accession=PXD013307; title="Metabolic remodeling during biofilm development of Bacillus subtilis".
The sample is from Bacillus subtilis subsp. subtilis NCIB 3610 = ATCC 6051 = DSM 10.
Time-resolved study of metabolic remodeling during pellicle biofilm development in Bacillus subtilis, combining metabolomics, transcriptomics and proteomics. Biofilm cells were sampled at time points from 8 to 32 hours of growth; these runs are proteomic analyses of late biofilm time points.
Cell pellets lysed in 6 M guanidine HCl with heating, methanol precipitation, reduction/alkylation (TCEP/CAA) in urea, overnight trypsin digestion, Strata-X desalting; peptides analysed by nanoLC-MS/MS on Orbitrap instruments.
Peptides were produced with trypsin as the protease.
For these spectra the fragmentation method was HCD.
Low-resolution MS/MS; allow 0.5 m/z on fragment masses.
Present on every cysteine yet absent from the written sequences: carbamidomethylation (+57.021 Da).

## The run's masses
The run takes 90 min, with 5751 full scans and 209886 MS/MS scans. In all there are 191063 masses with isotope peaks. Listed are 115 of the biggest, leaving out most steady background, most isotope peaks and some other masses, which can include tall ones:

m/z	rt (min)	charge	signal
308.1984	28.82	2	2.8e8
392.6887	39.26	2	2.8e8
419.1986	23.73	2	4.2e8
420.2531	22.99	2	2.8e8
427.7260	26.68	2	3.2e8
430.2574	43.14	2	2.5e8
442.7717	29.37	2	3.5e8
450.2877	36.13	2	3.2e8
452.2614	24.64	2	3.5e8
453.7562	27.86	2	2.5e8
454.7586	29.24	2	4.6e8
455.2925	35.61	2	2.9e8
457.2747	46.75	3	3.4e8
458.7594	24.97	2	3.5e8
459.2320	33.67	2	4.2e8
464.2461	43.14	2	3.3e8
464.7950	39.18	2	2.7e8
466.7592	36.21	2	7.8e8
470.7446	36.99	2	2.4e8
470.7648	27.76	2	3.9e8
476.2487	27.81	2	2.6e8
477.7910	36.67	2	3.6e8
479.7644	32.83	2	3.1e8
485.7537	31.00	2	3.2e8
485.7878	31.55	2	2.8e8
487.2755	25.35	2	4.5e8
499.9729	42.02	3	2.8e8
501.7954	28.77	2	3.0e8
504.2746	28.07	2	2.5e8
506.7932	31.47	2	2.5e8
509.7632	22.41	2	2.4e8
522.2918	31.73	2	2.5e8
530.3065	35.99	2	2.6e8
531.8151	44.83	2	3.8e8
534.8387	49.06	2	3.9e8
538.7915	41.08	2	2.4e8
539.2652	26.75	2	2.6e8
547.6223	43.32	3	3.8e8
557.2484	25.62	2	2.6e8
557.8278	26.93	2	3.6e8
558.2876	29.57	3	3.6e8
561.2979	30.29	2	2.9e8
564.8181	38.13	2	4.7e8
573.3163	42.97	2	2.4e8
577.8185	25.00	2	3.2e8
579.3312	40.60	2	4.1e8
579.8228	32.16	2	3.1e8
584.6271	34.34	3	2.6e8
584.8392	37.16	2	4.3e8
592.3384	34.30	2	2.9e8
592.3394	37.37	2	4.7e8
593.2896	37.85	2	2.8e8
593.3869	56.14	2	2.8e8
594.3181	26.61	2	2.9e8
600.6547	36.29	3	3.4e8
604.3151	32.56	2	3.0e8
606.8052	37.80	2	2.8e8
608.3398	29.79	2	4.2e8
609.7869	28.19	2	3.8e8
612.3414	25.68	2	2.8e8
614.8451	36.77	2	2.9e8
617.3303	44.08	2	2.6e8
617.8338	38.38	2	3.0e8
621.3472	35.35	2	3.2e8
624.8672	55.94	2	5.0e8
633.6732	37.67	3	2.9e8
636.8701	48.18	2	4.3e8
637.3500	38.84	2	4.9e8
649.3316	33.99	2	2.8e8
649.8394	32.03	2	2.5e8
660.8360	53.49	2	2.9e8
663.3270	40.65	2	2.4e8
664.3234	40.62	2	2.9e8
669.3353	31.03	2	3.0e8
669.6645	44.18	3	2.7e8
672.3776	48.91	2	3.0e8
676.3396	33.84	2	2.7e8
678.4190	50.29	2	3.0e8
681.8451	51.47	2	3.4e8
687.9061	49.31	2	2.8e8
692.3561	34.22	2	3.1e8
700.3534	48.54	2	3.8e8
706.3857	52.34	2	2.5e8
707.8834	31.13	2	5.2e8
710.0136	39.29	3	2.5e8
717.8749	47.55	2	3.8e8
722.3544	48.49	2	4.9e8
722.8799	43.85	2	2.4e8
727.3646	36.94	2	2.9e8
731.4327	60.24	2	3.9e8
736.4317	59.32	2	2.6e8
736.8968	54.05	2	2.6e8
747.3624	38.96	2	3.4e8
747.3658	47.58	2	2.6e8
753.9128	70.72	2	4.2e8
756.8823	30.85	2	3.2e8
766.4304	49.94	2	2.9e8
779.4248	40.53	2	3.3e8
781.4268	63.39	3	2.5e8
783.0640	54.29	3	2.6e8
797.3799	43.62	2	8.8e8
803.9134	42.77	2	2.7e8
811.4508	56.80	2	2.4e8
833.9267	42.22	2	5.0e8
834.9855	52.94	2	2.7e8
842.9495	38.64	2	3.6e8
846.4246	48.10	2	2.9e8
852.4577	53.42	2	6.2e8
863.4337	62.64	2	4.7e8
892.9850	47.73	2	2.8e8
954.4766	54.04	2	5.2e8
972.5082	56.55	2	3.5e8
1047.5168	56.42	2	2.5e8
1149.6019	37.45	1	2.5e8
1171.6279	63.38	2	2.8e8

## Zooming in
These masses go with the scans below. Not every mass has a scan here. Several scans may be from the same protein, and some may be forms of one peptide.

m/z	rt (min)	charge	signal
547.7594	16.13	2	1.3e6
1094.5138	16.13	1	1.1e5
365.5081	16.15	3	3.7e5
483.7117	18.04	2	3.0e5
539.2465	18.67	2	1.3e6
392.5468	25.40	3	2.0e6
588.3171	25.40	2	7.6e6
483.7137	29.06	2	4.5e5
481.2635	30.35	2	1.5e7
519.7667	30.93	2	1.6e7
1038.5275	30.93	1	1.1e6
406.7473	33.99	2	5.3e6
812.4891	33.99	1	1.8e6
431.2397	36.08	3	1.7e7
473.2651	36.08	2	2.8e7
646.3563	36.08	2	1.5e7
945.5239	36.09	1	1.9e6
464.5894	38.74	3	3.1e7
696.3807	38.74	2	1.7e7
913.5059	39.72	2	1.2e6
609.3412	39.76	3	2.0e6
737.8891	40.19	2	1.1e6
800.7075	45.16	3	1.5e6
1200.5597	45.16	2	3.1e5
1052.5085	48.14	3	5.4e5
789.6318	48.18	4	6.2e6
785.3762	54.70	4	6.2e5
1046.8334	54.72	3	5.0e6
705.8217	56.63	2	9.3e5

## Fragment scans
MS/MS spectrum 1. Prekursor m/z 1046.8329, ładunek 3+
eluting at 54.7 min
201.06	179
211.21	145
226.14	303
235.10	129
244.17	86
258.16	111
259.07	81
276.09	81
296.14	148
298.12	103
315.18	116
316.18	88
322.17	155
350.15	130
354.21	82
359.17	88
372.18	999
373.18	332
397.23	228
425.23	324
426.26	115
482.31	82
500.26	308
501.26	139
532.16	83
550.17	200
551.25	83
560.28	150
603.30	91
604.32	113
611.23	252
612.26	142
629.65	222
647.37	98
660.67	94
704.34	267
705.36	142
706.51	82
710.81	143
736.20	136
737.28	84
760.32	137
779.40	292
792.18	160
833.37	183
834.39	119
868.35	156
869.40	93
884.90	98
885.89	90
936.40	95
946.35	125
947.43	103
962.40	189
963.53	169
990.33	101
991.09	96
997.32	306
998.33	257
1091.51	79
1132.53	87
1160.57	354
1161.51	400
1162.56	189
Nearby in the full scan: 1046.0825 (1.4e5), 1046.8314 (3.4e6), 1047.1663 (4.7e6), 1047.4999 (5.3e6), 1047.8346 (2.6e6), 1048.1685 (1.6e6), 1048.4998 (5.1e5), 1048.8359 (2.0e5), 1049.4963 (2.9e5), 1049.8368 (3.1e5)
Match: (-17.03)-QLAEWKEEYPLWYVDNEEEGFKPQK
Match confidence: 0.99
From: Acetolactate synthase large subunit (ilvB, P37251)
Ions assigned:
- 296.14: b3
- 372.18: y3
- 373.18: y3 13C
- 425.23: b4
- 426.26: b4 13C
- 500.26: y4
- 501.26: y4 13C
- 603.30: y10(2+)
- 611.23: b5
- 647.37: y5
- 704.34: y6
- 705.36: y6 13C
- 710.81: y12(2+)
- 833.37: y7
- 834.39: y7 13C
- 868.35: b7
- 869.40: b7 13C
- 884.90: y14(2+)
- 962.40: y8
- 997.32: b8
- 1091.51: y9
- 1160.57: b9

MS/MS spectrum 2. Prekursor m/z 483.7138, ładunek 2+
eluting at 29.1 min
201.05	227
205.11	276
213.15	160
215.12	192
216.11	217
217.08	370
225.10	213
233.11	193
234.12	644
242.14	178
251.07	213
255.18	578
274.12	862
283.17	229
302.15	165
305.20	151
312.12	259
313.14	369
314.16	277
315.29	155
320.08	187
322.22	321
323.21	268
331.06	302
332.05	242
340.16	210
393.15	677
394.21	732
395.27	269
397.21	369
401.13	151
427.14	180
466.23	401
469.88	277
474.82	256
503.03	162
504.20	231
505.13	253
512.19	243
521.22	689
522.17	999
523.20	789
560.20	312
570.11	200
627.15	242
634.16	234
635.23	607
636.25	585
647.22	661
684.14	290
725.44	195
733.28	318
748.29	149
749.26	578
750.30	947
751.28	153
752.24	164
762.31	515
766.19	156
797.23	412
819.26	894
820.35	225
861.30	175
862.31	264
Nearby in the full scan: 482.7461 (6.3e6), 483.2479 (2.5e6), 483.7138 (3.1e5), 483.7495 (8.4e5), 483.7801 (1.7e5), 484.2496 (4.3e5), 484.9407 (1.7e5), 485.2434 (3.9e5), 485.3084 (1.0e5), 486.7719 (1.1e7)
Match: QSDSSEWK
Match confidence: 0.90
From: Acetolactate synthase large subunit (ilvB, P37251)
Ions assigned:
- 216.11: b2
- 313.14: b3-H2O
- 331.06: b3
- 401.13: b4-NH3
- 474.82: precursor-H2O(2+)
- 505.13: b5
- 634.16: b6
- 636.25: y5

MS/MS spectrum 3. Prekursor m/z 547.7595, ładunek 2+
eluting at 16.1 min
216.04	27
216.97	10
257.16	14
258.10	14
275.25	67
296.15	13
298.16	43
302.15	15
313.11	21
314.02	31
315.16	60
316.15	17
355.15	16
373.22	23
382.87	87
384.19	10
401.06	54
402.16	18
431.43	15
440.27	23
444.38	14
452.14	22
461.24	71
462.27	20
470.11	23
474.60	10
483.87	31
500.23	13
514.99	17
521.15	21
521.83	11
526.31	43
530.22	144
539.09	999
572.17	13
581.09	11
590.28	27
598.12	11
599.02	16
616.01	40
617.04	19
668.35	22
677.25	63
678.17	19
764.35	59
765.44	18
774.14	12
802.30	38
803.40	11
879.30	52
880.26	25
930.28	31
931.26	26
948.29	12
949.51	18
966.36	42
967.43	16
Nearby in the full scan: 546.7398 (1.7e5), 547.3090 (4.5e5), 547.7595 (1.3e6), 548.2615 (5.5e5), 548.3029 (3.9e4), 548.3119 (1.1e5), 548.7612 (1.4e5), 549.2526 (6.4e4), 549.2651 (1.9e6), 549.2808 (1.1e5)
Match: QSDSSEWKK
Match confidence: 0.99
From: Acetolactate synthase large subunit (ilvB, P37251)
Ions assigned:
- 216.04: b2
- 275.25: y2
- 313.11: b3-H2O
- 314.02: b3-NH3
- 382.87: y6(2+)
- 401.06: b4-NH3
- 402.16: b4-NH3 13C
- 440.27: y7(2+)
- 461.24: y3
- 462.27: y3 13C
- 483.87: y8(2+)
- 539.09: precursor-H2O(2+)
- 590.28: y4
- 677.25: y5
- 678.17: y5 13C
- 764.35: y6
- 765.44: y6 13C
- 802.30: b7-H2O
- 803.40: b7-H2O 13C
- 879.30: y7
- 880.26: y7 13C
- 930.28: b8-H2O
- 966.36: y8
- 967.43: y8 13C

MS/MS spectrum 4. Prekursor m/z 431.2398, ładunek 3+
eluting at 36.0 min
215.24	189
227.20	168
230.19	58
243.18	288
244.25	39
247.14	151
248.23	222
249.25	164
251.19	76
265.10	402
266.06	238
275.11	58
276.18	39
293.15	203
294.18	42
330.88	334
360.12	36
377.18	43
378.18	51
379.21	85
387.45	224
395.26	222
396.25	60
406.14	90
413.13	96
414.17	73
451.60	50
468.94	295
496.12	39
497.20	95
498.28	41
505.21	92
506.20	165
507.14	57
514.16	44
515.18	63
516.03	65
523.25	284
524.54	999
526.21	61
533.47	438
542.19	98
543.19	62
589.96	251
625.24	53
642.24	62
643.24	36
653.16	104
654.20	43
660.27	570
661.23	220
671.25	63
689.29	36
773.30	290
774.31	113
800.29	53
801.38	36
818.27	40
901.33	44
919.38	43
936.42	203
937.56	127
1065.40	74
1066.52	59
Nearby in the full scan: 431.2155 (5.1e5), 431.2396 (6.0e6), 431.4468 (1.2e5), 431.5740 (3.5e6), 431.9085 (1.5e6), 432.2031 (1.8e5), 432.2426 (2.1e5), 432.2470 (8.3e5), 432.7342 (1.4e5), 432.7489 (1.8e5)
Match: LIEYIHQFTK
Match confidence: 0.99
From: Acetolactate synthase large subunit (ilvB, P37251)
Ions assigned:
- 227.20: b2
- 230.19: y2-H2O
- 248.23: y2
- 330.88: y5(2+)
- 377.18: y3-H2O
- 387.45: y6(2+)
- 395.26: y3
- 396.25: y3 13C
- 468.94: y7(2+)
- 505.21: y4-H2O
- 506.20: y4-NH3
- 507.14: y4-NH3 13C
- 523.25: y4
- 533.47: y8(2+)
- 589.96: y9(2+)
- 660.27: y5
- 661.23: y5 13C
- 773.30: y6
- 774.31: y6 13C
- 936.42: y7
- 937.56: y7 13C
- 1065.40: y8
- 1066.52: y8 13C

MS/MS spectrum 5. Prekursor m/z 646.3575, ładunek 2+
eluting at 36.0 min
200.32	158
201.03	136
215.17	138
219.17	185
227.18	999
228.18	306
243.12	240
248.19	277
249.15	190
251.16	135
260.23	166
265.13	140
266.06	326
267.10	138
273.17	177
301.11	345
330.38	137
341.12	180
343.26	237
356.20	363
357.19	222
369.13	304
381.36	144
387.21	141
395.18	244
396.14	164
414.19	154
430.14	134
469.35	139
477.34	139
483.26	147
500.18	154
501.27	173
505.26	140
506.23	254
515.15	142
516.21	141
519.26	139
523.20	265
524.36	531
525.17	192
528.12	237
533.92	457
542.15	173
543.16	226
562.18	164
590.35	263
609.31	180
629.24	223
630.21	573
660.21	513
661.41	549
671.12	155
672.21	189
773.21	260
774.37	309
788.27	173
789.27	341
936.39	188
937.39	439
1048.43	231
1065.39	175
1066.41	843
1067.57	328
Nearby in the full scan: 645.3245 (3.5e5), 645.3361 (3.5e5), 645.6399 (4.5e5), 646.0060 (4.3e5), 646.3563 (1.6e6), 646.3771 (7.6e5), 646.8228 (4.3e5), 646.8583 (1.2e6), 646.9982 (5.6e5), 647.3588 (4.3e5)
Same neutral mass as scan 4, at another charge and at about the same time. The peaks in common include scan 4's b2, y2, y3, y4, y5, y6(2+), y7 and y8.
Match: LIEYIHQFTK
Match confidence: 0.99
From: Acetolactate synthase large subunit (ilvB, P37251)
Ions assigned:
- 227.18: b2
- 248.19: y2
- 356.20: b3
- 387.21: y6(2+)
- 395.18: y3
- 501.27: b4-H2O
- 505.26: y4-H2O
- 506.23: y4-NH3
- 519.26: b4
- 523.20: y4
- 660.21: y5
- 936.39: y7
- 1048.43: y8-NH3
- 1065.39: y8

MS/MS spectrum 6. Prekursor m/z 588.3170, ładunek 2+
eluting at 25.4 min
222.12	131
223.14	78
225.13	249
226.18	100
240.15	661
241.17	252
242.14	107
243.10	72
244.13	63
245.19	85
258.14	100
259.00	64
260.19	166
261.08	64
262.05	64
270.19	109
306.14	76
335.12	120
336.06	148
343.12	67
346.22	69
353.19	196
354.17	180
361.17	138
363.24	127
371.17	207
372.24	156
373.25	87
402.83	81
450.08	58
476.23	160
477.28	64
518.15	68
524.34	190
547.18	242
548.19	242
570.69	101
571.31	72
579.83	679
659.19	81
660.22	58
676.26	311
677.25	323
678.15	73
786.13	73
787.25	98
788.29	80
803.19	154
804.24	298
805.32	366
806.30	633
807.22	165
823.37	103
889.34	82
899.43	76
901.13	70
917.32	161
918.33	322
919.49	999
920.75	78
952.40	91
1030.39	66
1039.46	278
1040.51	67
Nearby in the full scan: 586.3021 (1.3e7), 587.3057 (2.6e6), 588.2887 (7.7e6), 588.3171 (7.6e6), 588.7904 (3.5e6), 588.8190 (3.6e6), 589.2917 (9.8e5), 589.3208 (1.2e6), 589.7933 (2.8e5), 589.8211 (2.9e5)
Match: EKLEEALTSR
Match confidence: 0.99
From: Acetolactate synthase large subunit (ilvB, P37251)
Ions assigned:
- 240.15: b2-H2O
- 258.14: b2
- 262.05: y2
- 343.12: a3
- 346.22: y3-NH3
- 353.19: b3-H2O
- 363.24: y3
- 371.17: b3
- 476.23: y4
- 477.28: y4 13C
- 547.18: y5
- 676.26: y6
- 805.32: y7
- 918.33: y8

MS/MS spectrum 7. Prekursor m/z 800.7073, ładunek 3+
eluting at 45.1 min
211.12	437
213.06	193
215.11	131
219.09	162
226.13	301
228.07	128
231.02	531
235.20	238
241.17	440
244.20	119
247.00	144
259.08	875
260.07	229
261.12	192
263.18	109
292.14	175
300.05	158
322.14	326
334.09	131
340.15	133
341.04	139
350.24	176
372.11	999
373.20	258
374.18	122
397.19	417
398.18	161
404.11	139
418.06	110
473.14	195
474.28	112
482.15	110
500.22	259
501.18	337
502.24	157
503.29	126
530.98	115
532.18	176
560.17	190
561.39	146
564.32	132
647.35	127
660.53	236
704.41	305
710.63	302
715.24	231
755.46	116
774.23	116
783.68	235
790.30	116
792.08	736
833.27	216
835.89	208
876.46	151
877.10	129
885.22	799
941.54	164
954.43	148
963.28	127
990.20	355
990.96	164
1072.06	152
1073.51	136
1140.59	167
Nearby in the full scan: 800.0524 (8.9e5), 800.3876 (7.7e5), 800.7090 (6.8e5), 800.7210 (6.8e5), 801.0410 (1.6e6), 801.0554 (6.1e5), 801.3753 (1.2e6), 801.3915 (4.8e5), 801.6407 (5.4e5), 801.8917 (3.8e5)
Compared with scan 1, the neutral mass is about 738.38 Da lighter. The peaks in common include scan 1's y3, y4, y5, y6, y7 and y14(2+). Moved by the same mass: scan 1's b8 to 259.08 (b2 here).
Match: EEYPLWYVDNEEEGFKPQK
Match confidence: 0.99
From: Acetolactate synthase large subunit (ilvB, P37251)
Ions assigned:
- 231.02: a2
- 259.08: b2
- 372.11: y3
- 373.20: y3 13C
- 404.11: b3-H2O
- 500.22: y4
- 501.18: b4-H2O
- 647.35: y5
- 660.53: y16(3+) or y11(2+)
- 704.41: y6
- 710.63: y12(2+) or b11-H2O(2+)
- 790.30: a6
- 792.08: y13(2+)
- 833.27: y7
- 885.22: y14(2+)
- 941.54: y15(2+)
- 963.28: b7-H2O
- 990.20: y16(2+)

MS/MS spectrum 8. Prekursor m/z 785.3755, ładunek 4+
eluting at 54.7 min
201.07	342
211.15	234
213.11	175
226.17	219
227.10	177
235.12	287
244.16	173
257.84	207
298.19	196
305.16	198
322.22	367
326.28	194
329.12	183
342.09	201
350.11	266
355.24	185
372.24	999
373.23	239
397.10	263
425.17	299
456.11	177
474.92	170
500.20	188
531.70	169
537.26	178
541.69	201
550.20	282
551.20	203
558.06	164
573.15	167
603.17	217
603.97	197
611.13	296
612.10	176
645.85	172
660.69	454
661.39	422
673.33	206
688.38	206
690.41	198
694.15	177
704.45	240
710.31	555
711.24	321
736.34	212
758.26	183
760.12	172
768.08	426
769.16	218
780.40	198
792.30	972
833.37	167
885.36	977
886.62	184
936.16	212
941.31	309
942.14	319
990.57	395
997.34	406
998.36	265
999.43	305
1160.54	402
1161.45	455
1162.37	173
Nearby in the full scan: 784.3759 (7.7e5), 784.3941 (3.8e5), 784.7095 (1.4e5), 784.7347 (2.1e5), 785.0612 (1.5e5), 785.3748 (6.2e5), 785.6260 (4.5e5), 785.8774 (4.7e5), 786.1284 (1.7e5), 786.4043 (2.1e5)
Same neutral mass as scan 1, in a different charge state and at about the same time. The peaks in common include that scan's b8, b9, y3, y4, y6, y7, y12(2+) and y14(2+).
Match: (-17.03)-QLAEWKEEYPLWYVDNEEEGFKPQK
Match confidence: 0.98
From: Acetolactate synthase large subunit (ilvB, P37251)
Ions assigned:
- 355.24: y3-NH3
- 372.24: y3
- 373.23: y3 13C
- 425.17: b4
- 500.20: y4
- 611.13: b5
- 660.69: y16(3+) or y11(2+)
- 704.45: y6
- 710.31: y12(2+)
- 792.30: y13(2+)
- 833.37: y7
- 885.36: y14(2+)
- 941.31: y15(2+)
- 997.34: b8
- 998.36: b8 13C
- 1160.54: b9

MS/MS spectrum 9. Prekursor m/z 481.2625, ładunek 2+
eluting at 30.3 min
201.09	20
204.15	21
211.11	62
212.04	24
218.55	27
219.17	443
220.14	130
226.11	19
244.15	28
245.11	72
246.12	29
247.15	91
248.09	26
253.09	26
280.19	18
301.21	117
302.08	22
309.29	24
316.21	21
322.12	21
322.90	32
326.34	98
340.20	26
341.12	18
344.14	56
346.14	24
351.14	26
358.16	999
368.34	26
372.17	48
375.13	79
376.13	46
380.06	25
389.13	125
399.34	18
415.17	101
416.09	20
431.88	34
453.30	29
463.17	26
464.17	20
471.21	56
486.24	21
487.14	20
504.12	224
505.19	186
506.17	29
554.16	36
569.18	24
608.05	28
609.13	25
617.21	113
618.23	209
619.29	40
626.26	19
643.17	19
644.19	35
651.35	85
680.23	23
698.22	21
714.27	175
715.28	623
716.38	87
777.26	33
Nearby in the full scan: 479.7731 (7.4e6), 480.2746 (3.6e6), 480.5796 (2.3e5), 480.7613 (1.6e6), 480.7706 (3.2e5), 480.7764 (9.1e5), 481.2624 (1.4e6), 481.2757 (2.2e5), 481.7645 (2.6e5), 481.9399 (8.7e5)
Match: VFPM(+15.99)VAPGK
Match confidence: 0.99
From: Acetolactate synthase large subunit (ilvB, P37251)
Ions assigned:
- 204.15: y2
- 219.17: a2
- 247.15: b2
- 301.21: y3
- 316.21: a3
- 344.14: b3
- 358.16: y7(2+)
- 372.17: y4
- 463.17: a4
- 471.21: y5
- 618.23: y6
- 619.29: y6 13C
- 715.28: y7
- 716.38: y7 13C

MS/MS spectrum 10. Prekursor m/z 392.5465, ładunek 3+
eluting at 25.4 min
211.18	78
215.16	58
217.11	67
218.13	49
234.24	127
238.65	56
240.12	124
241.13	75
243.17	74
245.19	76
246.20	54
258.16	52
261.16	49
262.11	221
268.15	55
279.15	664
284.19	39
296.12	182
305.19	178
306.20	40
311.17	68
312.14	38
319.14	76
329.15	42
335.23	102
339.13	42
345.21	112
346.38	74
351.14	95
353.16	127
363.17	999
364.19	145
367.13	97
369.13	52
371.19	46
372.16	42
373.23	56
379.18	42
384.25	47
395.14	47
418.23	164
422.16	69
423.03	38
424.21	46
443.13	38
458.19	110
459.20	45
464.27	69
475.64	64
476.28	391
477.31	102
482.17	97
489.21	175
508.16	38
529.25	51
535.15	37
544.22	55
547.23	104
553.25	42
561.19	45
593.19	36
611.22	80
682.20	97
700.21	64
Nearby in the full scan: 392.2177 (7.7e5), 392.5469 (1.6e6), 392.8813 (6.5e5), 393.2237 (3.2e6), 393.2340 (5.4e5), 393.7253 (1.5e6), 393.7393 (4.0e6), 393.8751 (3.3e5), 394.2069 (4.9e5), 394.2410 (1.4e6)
Same neutral mass as scan 6, at another charge and at about the same time. The peaks in common include scan 6's b2, b3, y2, y3, y4 and y5.
Match: EKLEEALTSR
Match confidence: 0.99
From: Acetolactate synthase large subunit (ilvB, P37251)
Ions assigned:
- 240.12: b2-H2O
- 258.16: b2
- 262.11: y2
- 345.21: y3-H2O
- 351.14: b6(2+)
- 353.16: b3-H2O
- 363.17: y3
- 364.19: y3 13C
- 371.19: b3
- 458.19: b8(2+) or y4-H2O
- 476.28: y4
- 477.31: y4 13C
- 482.17: b4-H2O
- 547.23: y5

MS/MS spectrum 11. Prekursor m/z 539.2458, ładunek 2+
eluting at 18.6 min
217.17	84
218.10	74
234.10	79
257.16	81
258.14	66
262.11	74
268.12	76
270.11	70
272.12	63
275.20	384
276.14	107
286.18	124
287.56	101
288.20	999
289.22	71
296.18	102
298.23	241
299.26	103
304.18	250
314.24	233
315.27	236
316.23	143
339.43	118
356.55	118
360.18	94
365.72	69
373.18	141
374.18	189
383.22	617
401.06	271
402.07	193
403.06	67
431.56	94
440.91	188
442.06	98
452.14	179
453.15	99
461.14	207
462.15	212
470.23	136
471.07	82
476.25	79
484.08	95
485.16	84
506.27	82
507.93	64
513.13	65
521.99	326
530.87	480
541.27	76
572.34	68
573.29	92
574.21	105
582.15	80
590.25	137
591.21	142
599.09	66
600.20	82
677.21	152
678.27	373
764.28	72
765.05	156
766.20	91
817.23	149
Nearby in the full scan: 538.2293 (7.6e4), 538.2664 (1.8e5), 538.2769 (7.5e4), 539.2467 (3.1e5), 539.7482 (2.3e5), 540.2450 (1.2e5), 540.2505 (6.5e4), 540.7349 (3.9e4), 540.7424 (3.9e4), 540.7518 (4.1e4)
Relative to scan 3, this peptide measures about 17.03 Da lighter. Shared peaks include scan 3's y2, y3, y4, y5 and y6.
Match: (-17.03)-QSDSSEWKK
Match confidence: 0.99
From: Acetolactate synthase large subunit (ilvB, P37251)
Ions assigned:
- 257.16: y2-H2O
- 275.20: y2
- 286.18: a3
- 401.06: b4
- 461.14: y3
- 572.34: y4-H2O
- 590.25: y4
- 599.09: b6-H2O
- 600.20: b6-NH3
- 677.21: y5
- 764.28: y6

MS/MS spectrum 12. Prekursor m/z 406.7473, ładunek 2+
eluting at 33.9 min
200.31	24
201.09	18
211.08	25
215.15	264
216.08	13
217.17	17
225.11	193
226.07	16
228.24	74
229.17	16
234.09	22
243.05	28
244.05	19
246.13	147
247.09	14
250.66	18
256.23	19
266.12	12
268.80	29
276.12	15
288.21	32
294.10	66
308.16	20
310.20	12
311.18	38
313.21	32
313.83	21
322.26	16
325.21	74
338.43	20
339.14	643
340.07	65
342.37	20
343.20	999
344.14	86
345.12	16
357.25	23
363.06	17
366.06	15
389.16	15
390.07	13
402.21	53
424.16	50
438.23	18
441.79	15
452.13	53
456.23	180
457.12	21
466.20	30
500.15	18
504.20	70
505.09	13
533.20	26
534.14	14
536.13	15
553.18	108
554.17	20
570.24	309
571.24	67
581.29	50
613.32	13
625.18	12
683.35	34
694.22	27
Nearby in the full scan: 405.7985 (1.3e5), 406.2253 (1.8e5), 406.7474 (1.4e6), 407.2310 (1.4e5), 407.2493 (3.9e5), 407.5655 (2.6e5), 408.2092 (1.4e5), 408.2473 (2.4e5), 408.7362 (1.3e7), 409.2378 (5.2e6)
Match: ELNLPVK
Match confidence: 0.98
From: Acetolactate synthase large subunit (ilvB, P37251)
Ions assigned:
- 215.15: a2
- 225.11: b2-H2O
- 243.05: b2
- 246.13: y2
- 325.21: y3-H2O
- 339.14: b3-H2O
- 343.20: y3
- 357.25: b3
- 452.13: b4-H2O
- 456.23: y4
- 457.12: y4 13C
- 553.18: y5-NH3
- 554.17: y5-NH3 13C
- 570.24: y5
- 571.24: y5 13C
- 683.35: y6

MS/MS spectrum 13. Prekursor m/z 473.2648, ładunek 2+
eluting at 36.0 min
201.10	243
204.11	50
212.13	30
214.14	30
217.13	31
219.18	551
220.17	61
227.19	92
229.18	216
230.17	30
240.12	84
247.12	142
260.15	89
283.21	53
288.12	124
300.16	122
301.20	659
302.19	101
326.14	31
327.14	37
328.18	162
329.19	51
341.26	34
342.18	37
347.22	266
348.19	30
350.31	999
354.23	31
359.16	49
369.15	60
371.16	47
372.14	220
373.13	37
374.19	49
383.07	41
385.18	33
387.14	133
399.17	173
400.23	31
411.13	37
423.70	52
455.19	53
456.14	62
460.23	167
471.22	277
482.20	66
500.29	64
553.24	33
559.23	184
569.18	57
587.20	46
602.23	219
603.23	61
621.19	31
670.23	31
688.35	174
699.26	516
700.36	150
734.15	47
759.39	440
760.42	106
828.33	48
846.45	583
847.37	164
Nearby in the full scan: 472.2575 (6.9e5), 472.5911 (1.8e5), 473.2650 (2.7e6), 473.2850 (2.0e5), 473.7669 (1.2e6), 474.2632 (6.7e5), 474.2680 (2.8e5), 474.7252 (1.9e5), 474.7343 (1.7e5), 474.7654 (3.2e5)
Against scan 9, this peptide measures about 16.00 Da lighter. The peaks in common include scan 9's b2, y2, y3, y4 and y5. Moved by the same mass, divided by the ion's charge: that scan's y6 to 602.23, y7 to 699.26, y7(2+) to 350.31.
Match: VFPMVAPGK
Match confidence: 0.99
From: Acetolactate synthase large subunit (ilvB, P37251)
Ions assigned:
- 204.11: y2
- 219.18: a2
- 229.18: b2-H2O
- 247.12: b2
- 301.20: y3
- 326.14: b3-H2O
- 350.31: y7(2+)
- 372.14: y4
- 373.13: y4 13C
- 423.70: y8(2+)
- 471.22: y5
- 602.23: y6
- 603.23: y6 13C
- 699.26: y7
- 700.36: y7 13C
- 846.45: y8
- 847.37: y8 13C

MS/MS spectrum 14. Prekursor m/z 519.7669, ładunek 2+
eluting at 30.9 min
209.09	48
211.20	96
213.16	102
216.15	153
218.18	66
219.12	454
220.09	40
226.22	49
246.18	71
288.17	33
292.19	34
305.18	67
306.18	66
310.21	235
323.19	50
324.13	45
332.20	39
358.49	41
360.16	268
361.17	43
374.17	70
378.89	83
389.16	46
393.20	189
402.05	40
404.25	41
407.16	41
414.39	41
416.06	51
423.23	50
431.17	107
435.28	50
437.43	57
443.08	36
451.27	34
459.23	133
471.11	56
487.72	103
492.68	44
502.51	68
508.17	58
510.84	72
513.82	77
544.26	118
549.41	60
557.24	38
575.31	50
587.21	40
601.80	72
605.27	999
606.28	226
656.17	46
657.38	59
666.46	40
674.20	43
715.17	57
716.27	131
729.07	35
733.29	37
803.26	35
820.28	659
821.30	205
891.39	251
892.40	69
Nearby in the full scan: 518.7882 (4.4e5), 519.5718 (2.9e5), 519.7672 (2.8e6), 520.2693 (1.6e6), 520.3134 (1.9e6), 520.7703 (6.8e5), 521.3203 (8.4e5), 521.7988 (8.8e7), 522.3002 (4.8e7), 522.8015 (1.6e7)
Match: FASQPDFVK
Match confidence: 0.99
From: Acetolactate synthase large subunit (ilvB, P37251)
Ions assigned:
- 219.12: b2
- 246.18: y2
- 288.17: b3-H2O
- 393.20: y3
- 416.06: b4-H2O
- 508.17: y4
- 587.21: y5-H2O
- 605.27: y5
- 606.28: y5 13C
- 716.27: y6-NH3
- 733.29: y6
- 820.28: y7
- 821.30: y7 13C
- 891.39: y8
- 892.40: b8

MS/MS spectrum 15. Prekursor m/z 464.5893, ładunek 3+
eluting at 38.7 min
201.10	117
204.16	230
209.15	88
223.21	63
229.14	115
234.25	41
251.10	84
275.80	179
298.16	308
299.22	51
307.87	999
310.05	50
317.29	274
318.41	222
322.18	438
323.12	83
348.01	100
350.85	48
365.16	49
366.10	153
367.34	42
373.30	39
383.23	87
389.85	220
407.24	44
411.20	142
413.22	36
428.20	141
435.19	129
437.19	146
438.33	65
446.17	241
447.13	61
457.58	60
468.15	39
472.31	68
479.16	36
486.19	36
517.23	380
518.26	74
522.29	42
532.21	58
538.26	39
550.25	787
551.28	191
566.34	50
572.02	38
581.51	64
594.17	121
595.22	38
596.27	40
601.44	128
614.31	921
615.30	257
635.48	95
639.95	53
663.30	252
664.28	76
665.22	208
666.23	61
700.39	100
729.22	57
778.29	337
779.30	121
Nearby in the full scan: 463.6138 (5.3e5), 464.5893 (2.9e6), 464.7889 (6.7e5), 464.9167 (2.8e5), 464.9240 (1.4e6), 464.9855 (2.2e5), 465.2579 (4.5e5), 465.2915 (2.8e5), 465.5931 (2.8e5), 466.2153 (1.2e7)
Match: IAHIDIDPAEIGK
Match confidence: 0.99
From: Acetolactate synthase large subunit (ilvB, P37251)
Ions assigned:
- 204.16: y2
- 275.80: b5(2+)
- 307.87: y6(2+)
- 317.29: y3
- 322.18: b3
- 365.16: y7(2+)
- 389.85: b7(2+)
- 407.24: a4
- 428.20: y4-H2O
- 435.19: b4
- 446.17: y4
- 447.13: y4 13C
- 479.16: y9(2+)
- 517.23: y5
- 518.26: y5 13C
- 522.29: a5
- 532.21: b5-H2O
- 538.26: b10(2+)
- 550.25: b5
- 551.28: b5 13C
- 614.31: y6
- 615.30: y6 13C
- 639.95: y12(2+)
- 663.30: b6
- 664.28: b6 13C
- 778.29: b7
- 779.30: b7 13C

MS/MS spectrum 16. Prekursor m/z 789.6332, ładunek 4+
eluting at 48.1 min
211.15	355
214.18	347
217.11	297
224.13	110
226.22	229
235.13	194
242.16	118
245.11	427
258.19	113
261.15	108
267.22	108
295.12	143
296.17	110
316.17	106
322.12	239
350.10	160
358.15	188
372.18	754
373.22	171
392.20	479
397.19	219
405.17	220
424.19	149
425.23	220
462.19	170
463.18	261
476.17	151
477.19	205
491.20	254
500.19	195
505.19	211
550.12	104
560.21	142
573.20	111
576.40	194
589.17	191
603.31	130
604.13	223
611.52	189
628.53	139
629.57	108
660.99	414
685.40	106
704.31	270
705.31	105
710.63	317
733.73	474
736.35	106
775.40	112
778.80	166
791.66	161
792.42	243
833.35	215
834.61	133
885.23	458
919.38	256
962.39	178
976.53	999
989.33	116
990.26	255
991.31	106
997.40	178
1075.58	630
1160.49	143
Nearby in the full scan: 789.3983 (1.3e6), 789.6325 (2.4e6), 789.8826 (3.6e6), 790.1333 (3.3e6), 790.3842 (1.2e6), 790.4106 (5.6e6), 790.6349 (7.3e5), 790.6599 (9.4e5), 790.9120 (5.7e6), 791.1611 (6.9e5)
Compared with scan 1, this peptide measures about 17.03 Da heavier. The peaks in common include scan 1's y3, y4, y6, y7, y8, y10(2+) and y12(2+).
Match: QLAEWKEEYPLWYVDNEEEGFKPQK
Match confidence: 0.99
From: Acetolactate synthase large subunit (ilvB, P37251)
Ions assigned:
- 214.18: a2
- 224.13: b2-H2O
- 242.16: b2
- 295.12: b3-H2O
- 372.18: y3
- 373.22: y3 13C
- 424.19: b4-H2O
- 500.19: y4
- 589.17: b9(2+)
- 603.31: y10(2+)
- 660.99: y11(2+)
- 704.31: y6
- 705.31: y6 13C
- 710.63: y12(2+)
- 791.66: y13(2+)
- 833.35: y7
- 885.23: b7 or y14(2+)
- 962.39: y8
- 990.26: y16(2+)
- 997.40: b8-NH3
- 1160.49: b9-NH3

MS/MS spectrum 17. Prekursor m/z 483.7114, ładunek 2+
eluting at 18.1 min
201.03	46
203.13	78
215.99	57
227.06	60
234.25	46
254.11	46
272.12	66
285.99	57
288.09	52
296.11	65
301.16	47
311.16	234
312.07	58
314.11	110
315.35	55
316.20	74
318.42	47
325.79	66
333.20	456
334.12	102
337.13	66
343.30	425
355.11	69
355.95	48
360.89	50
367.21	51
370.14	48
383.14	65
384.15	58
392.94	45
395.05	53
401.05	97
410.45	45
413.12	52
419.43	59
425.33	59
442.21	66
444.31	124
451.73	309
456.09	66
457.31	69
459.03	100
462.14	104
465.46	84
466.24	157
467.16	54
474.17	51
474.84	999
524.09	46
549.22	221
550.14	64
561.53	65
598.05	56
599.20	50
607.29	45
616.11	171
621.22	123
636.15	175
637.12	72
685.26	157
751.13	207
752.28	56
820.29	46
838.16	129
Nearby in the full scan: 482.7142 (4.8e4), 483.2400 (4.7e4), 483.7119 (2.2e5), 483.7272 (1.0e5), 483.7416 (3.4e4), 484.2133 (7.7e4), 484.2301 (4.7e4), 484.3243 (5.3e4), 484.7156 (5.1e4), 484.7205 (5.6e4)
Relative to scan 3, this peptide measures about 128.10 Da lighter. The peaks in common include scan 3's b2. Moved by the same mass: that scan's y3 to 333.20 (y2 here), y4 to 462.14 (y3 here), y5 to 549.22 (y4 here), y6 to 636.15 (y5 here), y7 to 751.13 (y6 here).
Match: QSDSSEWK
Match confidence: 0.99
From: Acetolactate synthase large subunit (ilvB, P37251)
Ions assigned:
- 215.99: b2
- 314.11: b3-NH3
- 333.20: y2
- 401.05: b4-NH3
- 462.14: y3
- 474.84: precursor-H2O(2+)
- 549.22: y4
- 550.14: y4 13C
- 616.11: b6-H2O
- 636.15: y5
- 637.12: y5 13C
- 751.13: y6
- 752.28: y6 13C
- 838.16: y7

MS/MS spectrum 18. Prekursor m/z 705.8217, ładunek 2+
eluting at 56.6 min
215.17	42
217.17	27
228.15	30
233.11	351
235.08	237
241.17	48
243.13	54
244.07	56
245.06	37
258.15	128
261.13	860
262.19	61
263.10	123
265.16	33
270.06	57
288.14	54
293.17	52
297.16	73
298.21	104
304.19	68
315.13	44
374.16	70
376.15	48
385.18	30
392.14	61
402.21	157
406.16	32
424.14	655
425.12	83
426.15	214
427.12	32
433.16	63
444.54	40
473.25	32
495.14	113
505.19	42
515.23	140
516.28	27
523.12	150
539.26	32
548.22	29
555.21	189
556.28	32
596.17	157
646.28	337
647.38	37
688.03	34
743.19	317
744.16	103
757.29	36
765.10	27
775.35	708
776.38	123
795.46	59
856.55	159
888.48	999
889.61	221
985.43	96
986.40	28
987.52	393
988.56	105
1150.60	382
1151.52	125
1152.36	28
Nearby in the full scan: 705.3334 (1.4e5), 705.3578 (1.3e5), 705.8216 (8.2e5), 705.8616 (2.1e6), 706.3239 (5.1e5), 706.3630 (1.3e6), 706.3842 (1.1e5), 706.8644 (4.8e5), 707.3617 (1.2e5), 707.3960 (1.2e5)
Match: (-17.03)-QWQEIFYEER
Match confidence: 0.90
From: Acetolactate synthase large subunit (ilvB, P37251)
Ions assigned:
- 270.06: a2
- 298.21: b2
- 304.19: y2
- 426.15: b3
- 427.12: b3 13C
- 433.16: y3
- 555.21: b4
- 556.28: b4 13C
- 596.17: y4
- 743.19: y5
- 744.16: y5 13C
- 856.55: y6
- 985.43: y7
- 986.40: y7 13C

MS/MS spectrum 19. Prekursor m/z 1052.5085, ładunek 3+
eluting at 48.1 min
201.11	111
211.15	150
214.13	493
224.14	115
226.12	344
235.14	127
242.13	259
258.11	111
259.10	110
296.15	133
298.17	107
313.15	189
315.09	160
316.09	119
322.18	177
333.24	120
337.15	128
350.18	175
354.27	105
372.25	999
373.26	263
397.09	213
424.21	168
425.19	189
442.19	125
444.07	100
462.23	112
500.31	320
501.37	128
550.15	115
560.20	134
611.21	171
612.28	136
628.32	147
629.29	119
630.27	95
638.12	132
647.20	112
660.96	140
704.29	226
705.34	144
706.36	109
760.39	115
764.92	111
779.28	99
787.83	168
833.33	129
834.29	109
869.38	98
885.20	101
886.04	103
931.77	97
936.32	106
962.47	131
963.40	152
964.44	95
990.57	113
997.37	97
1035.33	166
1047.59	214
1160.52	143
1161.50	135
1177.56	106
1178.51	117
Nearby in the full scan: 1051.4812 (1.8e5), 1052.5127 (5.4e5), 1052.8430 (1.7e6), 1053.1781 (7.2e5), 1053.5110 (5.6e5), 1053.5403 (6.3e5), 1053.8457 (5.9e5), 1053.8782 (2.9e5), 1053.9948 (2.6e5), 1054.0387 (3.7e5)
The same neutral mass as scan 16, in a different charge state and at about the same time. Recurring here: scan 16's b2, y3, y4, y6, y7 and y8.
Match: QLAEWKEEYPLWYVDNEEEGFKPQK
Match confidence: 0.99
From: Acetolactate synthase large subunit (ilvB, P37251)
Ions assigned:
- 214.13: a2
- 224.14: b2-H2O
- 242.13: b2
- 258.11: y2-NH3
- 296.15: b3-NH3
- 313.15: b3
- 372.25: y3
- 373.26: y3 13C
- 424.21: b4-H2O
- 425.19: b4-NH3
- 442.19: b4
- 500.31: y4
- 501.37: y4 13C
- 628.32: b5
- 704.29: y6
- 787.83: b12(2+)
- 833.33: y7
- 869.38: b13(2+)
- 962.47: y8
- 1160.52: b9-NH3
- 1177.56: b9

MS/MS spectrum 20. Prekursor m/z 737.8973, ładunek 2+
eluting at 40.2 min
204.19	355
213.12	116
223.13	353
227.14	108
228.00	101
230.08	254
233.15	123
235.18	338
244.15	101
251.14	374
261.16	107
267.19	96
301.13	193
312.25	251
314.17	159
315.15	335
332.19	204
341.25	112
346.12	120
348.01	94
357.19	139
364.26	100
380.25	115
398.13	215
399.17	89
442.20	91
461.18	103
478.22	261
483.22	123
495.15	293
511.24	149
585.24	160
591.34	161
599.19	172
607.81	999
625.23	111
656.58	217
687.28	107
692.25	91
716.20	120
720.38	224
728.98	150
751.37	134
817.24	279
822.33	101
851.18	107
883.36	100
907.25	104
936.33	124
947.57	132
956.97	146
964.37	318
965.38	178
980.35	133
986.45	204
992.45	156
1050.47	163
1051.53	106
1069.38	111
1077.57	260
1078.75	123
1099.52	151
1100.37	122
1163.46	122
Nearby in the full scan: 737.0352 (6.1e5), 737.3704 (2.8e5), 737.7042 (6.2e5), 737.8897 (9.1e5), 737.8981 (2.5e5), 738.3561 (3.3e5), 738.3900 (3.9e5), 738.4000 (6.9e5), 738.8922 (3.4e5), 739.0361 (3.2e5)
Match: VVILNNACLGM(+15.99)VR
Match confidence: 0.90
From: Acetolactate synthase large subunit (ilvB, P37251)
Ions assigned:
- 312.25: b3
- 461.18: y4-NH3
- 478.22: y4
- 591.34: y5
- 728.98: precursor-H2O(2+)
- 751.37: y6
- 822.33: y7
- 936.33: y8
- 1050.47: y9
- 1051.53: y9 13C
- 1163.46: y10

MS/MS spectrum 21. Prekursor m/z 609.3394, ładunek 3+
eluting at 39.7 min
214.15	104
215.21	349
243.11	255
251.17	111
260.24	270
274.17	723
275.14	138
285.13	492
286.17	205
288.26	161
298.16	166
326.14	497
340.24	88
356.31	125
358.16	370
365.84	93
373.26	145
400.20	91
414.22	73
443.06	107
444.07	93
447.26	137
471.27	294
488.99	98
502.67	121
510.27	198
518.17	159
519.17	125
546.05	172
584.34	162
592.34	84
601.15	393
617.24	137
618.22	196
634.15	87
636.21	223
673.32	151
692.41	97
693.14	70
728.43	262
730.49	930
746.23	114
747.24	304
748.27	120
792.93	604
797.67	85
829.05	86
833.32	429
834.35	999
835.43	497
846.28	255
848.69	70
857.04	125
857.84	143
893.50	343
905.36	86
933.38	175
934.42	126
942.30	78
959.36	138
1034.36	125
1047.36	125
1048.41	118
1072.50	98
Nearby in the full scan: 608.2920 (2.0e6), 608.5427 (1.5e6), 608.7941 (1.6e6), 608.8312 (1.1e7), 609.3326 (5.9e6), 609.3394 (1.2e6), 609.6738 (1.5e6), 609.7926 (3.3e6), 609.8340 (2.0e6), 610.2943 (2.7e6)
Match: LEEALTSREPVVIDVR
Match confidence: 0.99
From: Acetolactate synthase large subunit (ilvB, P37251)
Ions assigned:
- 215.21: a2
- 243.11: b2
- 274.17: y2
- 443.06: b4
- 584.34: y5-NH3
- 601.15: y5
- 636.21: y11(2+)
- 692.41: y12(2+)
- 792.93: y14(2+)
- 857.04: y15(2+)

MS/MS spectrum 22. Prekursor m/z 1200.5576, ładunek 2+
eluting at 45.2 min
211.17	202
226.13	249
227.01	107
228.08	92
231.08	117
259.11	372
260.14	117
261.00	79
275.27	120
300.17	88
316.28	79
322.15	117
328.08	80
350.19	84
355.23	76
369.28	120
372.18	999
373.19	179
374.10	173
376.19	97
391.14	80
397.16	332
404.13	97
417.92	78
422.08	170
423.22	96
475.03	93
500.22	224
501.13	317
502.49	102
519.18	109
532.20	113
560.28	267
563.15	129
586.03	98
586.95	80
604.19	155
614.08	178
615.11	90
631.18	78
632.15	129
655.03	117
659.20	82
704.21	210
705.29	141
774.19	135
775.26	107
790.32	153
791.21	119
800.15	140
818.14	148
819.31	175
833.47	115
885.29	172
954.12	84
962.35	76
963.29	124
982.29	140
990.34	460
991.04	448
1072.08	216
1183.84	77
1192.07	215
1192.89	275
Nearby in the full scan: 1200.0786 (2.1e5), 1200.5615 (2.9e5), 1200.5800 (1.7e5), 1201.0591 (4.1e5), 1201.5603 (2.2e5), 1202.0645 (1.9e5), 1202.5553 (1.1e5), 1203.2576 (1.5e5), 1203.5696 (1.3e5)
Same neutral mass as scan 7, in a different charge state and at about the same time. The peaks in common include that scan's b2, y3, y4, y6, y7 and y16(2+).
Match: EEYPLWYVDNEEEGFKPQK
Match confidence: 0.99
From: Acetolactate synthase large subunit (ilvB, P37251)
Ions assigned:
- 231.08: a2
- 259.11: b2
- 275.27: y2
- 355.23: y3-NH3
- 372.18: y3
- 373.19: y3 13C
- 404.13: b3-H2O
- 422.08: b3
- 500.22: y4
- 501.13: b4-H2O
- 519.18: b4
- 604.19: a5
- 614.08: b5-H2O
- 615.11: b5-H2O 13C
- 632.15: b5
- 704.21: y6
- 790.32: a6
- 800.15: b6-H2O
- 818.14: b6
- 833.47: y7
- 962.35: y8
- 963.29: b7-H2O
- 990.34: y16(2+)

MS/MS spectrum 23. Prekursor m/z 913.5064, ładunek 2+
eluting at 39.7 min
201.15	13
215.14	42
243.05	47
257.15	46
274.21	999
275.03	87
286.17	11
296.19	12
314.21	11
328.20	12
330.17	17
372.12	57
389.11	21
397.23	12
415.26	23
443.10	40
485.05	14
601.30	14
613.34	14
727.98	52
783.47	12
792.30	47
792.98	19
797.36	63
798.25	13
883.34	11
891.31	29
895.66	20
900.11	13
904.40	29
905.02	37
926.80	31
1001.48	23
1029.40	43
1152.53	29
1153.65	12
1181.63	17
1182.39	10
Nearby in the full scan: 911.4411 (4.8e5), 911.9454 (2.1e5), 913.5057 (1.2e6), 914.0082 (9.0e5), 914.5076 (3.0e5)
The same neutral mass as scan 21, in a different charge state and at about the same time. Recurring here: that scan's b2, b4, y2 and y5.
Match: LEEALTSREPVVIDVR
Match confidence: 0.99
From: Acetolactate synthase large subunit (ilvB, P37251)
Ions assigned:
- 215.14: a2
- 243.05: b2
- 257.15: y2-NH3
- 274.21: y2
- 389.11: y3
- 415.26: a4
- 443.10: b4
- 601.30: y5
- 727.98: y13(2+)
- 792.30: y14(2+)
- 797.36: y7
- 798.25: y7 13C
- 904.40: precursor-H2O(2+)
- 1001.48: a9
- 1029.40: b9
- 1152.53: y10-NH3
- 1153.65: y10-NH3 13C

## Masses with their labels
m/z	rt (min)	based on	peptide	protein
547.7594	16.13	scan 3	QSDSSEWKK	ilvB
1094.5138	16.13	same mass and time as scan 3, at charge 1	QSDSSEWKK	ilvB
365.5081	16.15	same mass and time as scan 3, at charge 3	QSDSSEWKK	ilvB
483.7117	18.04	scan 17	QSDSSEWK	ilvB
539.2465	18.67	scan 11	(-17.03)-QSDSSEWKK	ilvB
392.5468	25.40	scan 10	EKLEEALTSR	ilvB
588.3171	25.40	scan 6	EKLEEALTSR	ilvB
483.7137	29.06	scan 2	QSDSSEWK	ilvB
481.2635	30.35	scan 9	VFPM(+15.99)VAPGK	ilvB
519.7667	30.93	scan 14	FASQPDFVK	ilvB
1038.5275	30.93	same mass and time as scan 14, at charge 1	FASQPDFVK	ilvB
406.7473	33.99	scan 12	ELNLPVK	ilvB
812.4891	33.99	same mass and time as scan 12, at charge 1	ELNLPVK	ilvB
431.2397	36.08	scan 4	LIEYIHQFTK	ilvB
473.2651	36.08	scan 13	VFPMVAPGK	ilvB
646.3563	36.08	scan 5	LIEYIHQFTK	ilvB
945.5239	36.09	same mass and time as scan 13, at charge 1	VFPMVAPGK	ilvB
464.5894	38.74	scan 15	IAHIDIDPAEIGK	ilvB
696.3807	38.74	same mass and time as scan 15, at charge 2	IAHIDIDPAEIGK	ilvB
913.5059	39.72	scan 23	LEEALTSREPVVIDVR	ilvB
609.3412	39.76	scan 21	LEEALTSREPVVIDVR	ilvB
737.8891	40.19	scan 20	VVILNNACLGM(+15.99)VR	ilvB
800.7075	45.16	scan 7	EEYPLWYVDNEEEGFKPQK	ilvB
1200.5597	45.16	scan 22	EEYPLWYVDNEEEGFKPQK	ilvB
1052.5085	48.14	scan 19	QLAEWKEEYPLWYVDNEEEGFKPQK	ilvB
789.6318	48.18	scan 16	QLAEWKEEYPLWYVDNEEEGFKPQK	ilvB
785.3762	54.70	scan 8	(-17.03)-QLAEWKEEYPLWYVDNEEEGFKPQK	ilvB
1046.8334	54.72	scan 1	(-17.03)-QLAEWKEEYPLWYVDNEEEGFKPQK	ilvB
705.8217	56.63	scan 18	(-17.03)-QWQEIFYEER	ilvB

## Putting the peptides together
- Scans 1, 2, 3, 4, 5, 6, 7, 8, 9, 10, 11, 12, 13, 14, 15, 16, 17, 18, 19, 20, 21, 22 and 23: 13 peptides of Acetolactate synthase large subunit (ilvB, P37251). These scans cover residues 311-323, 349-392, 469-498, 504-512, 532-549 and 556-564 of its 574 residues.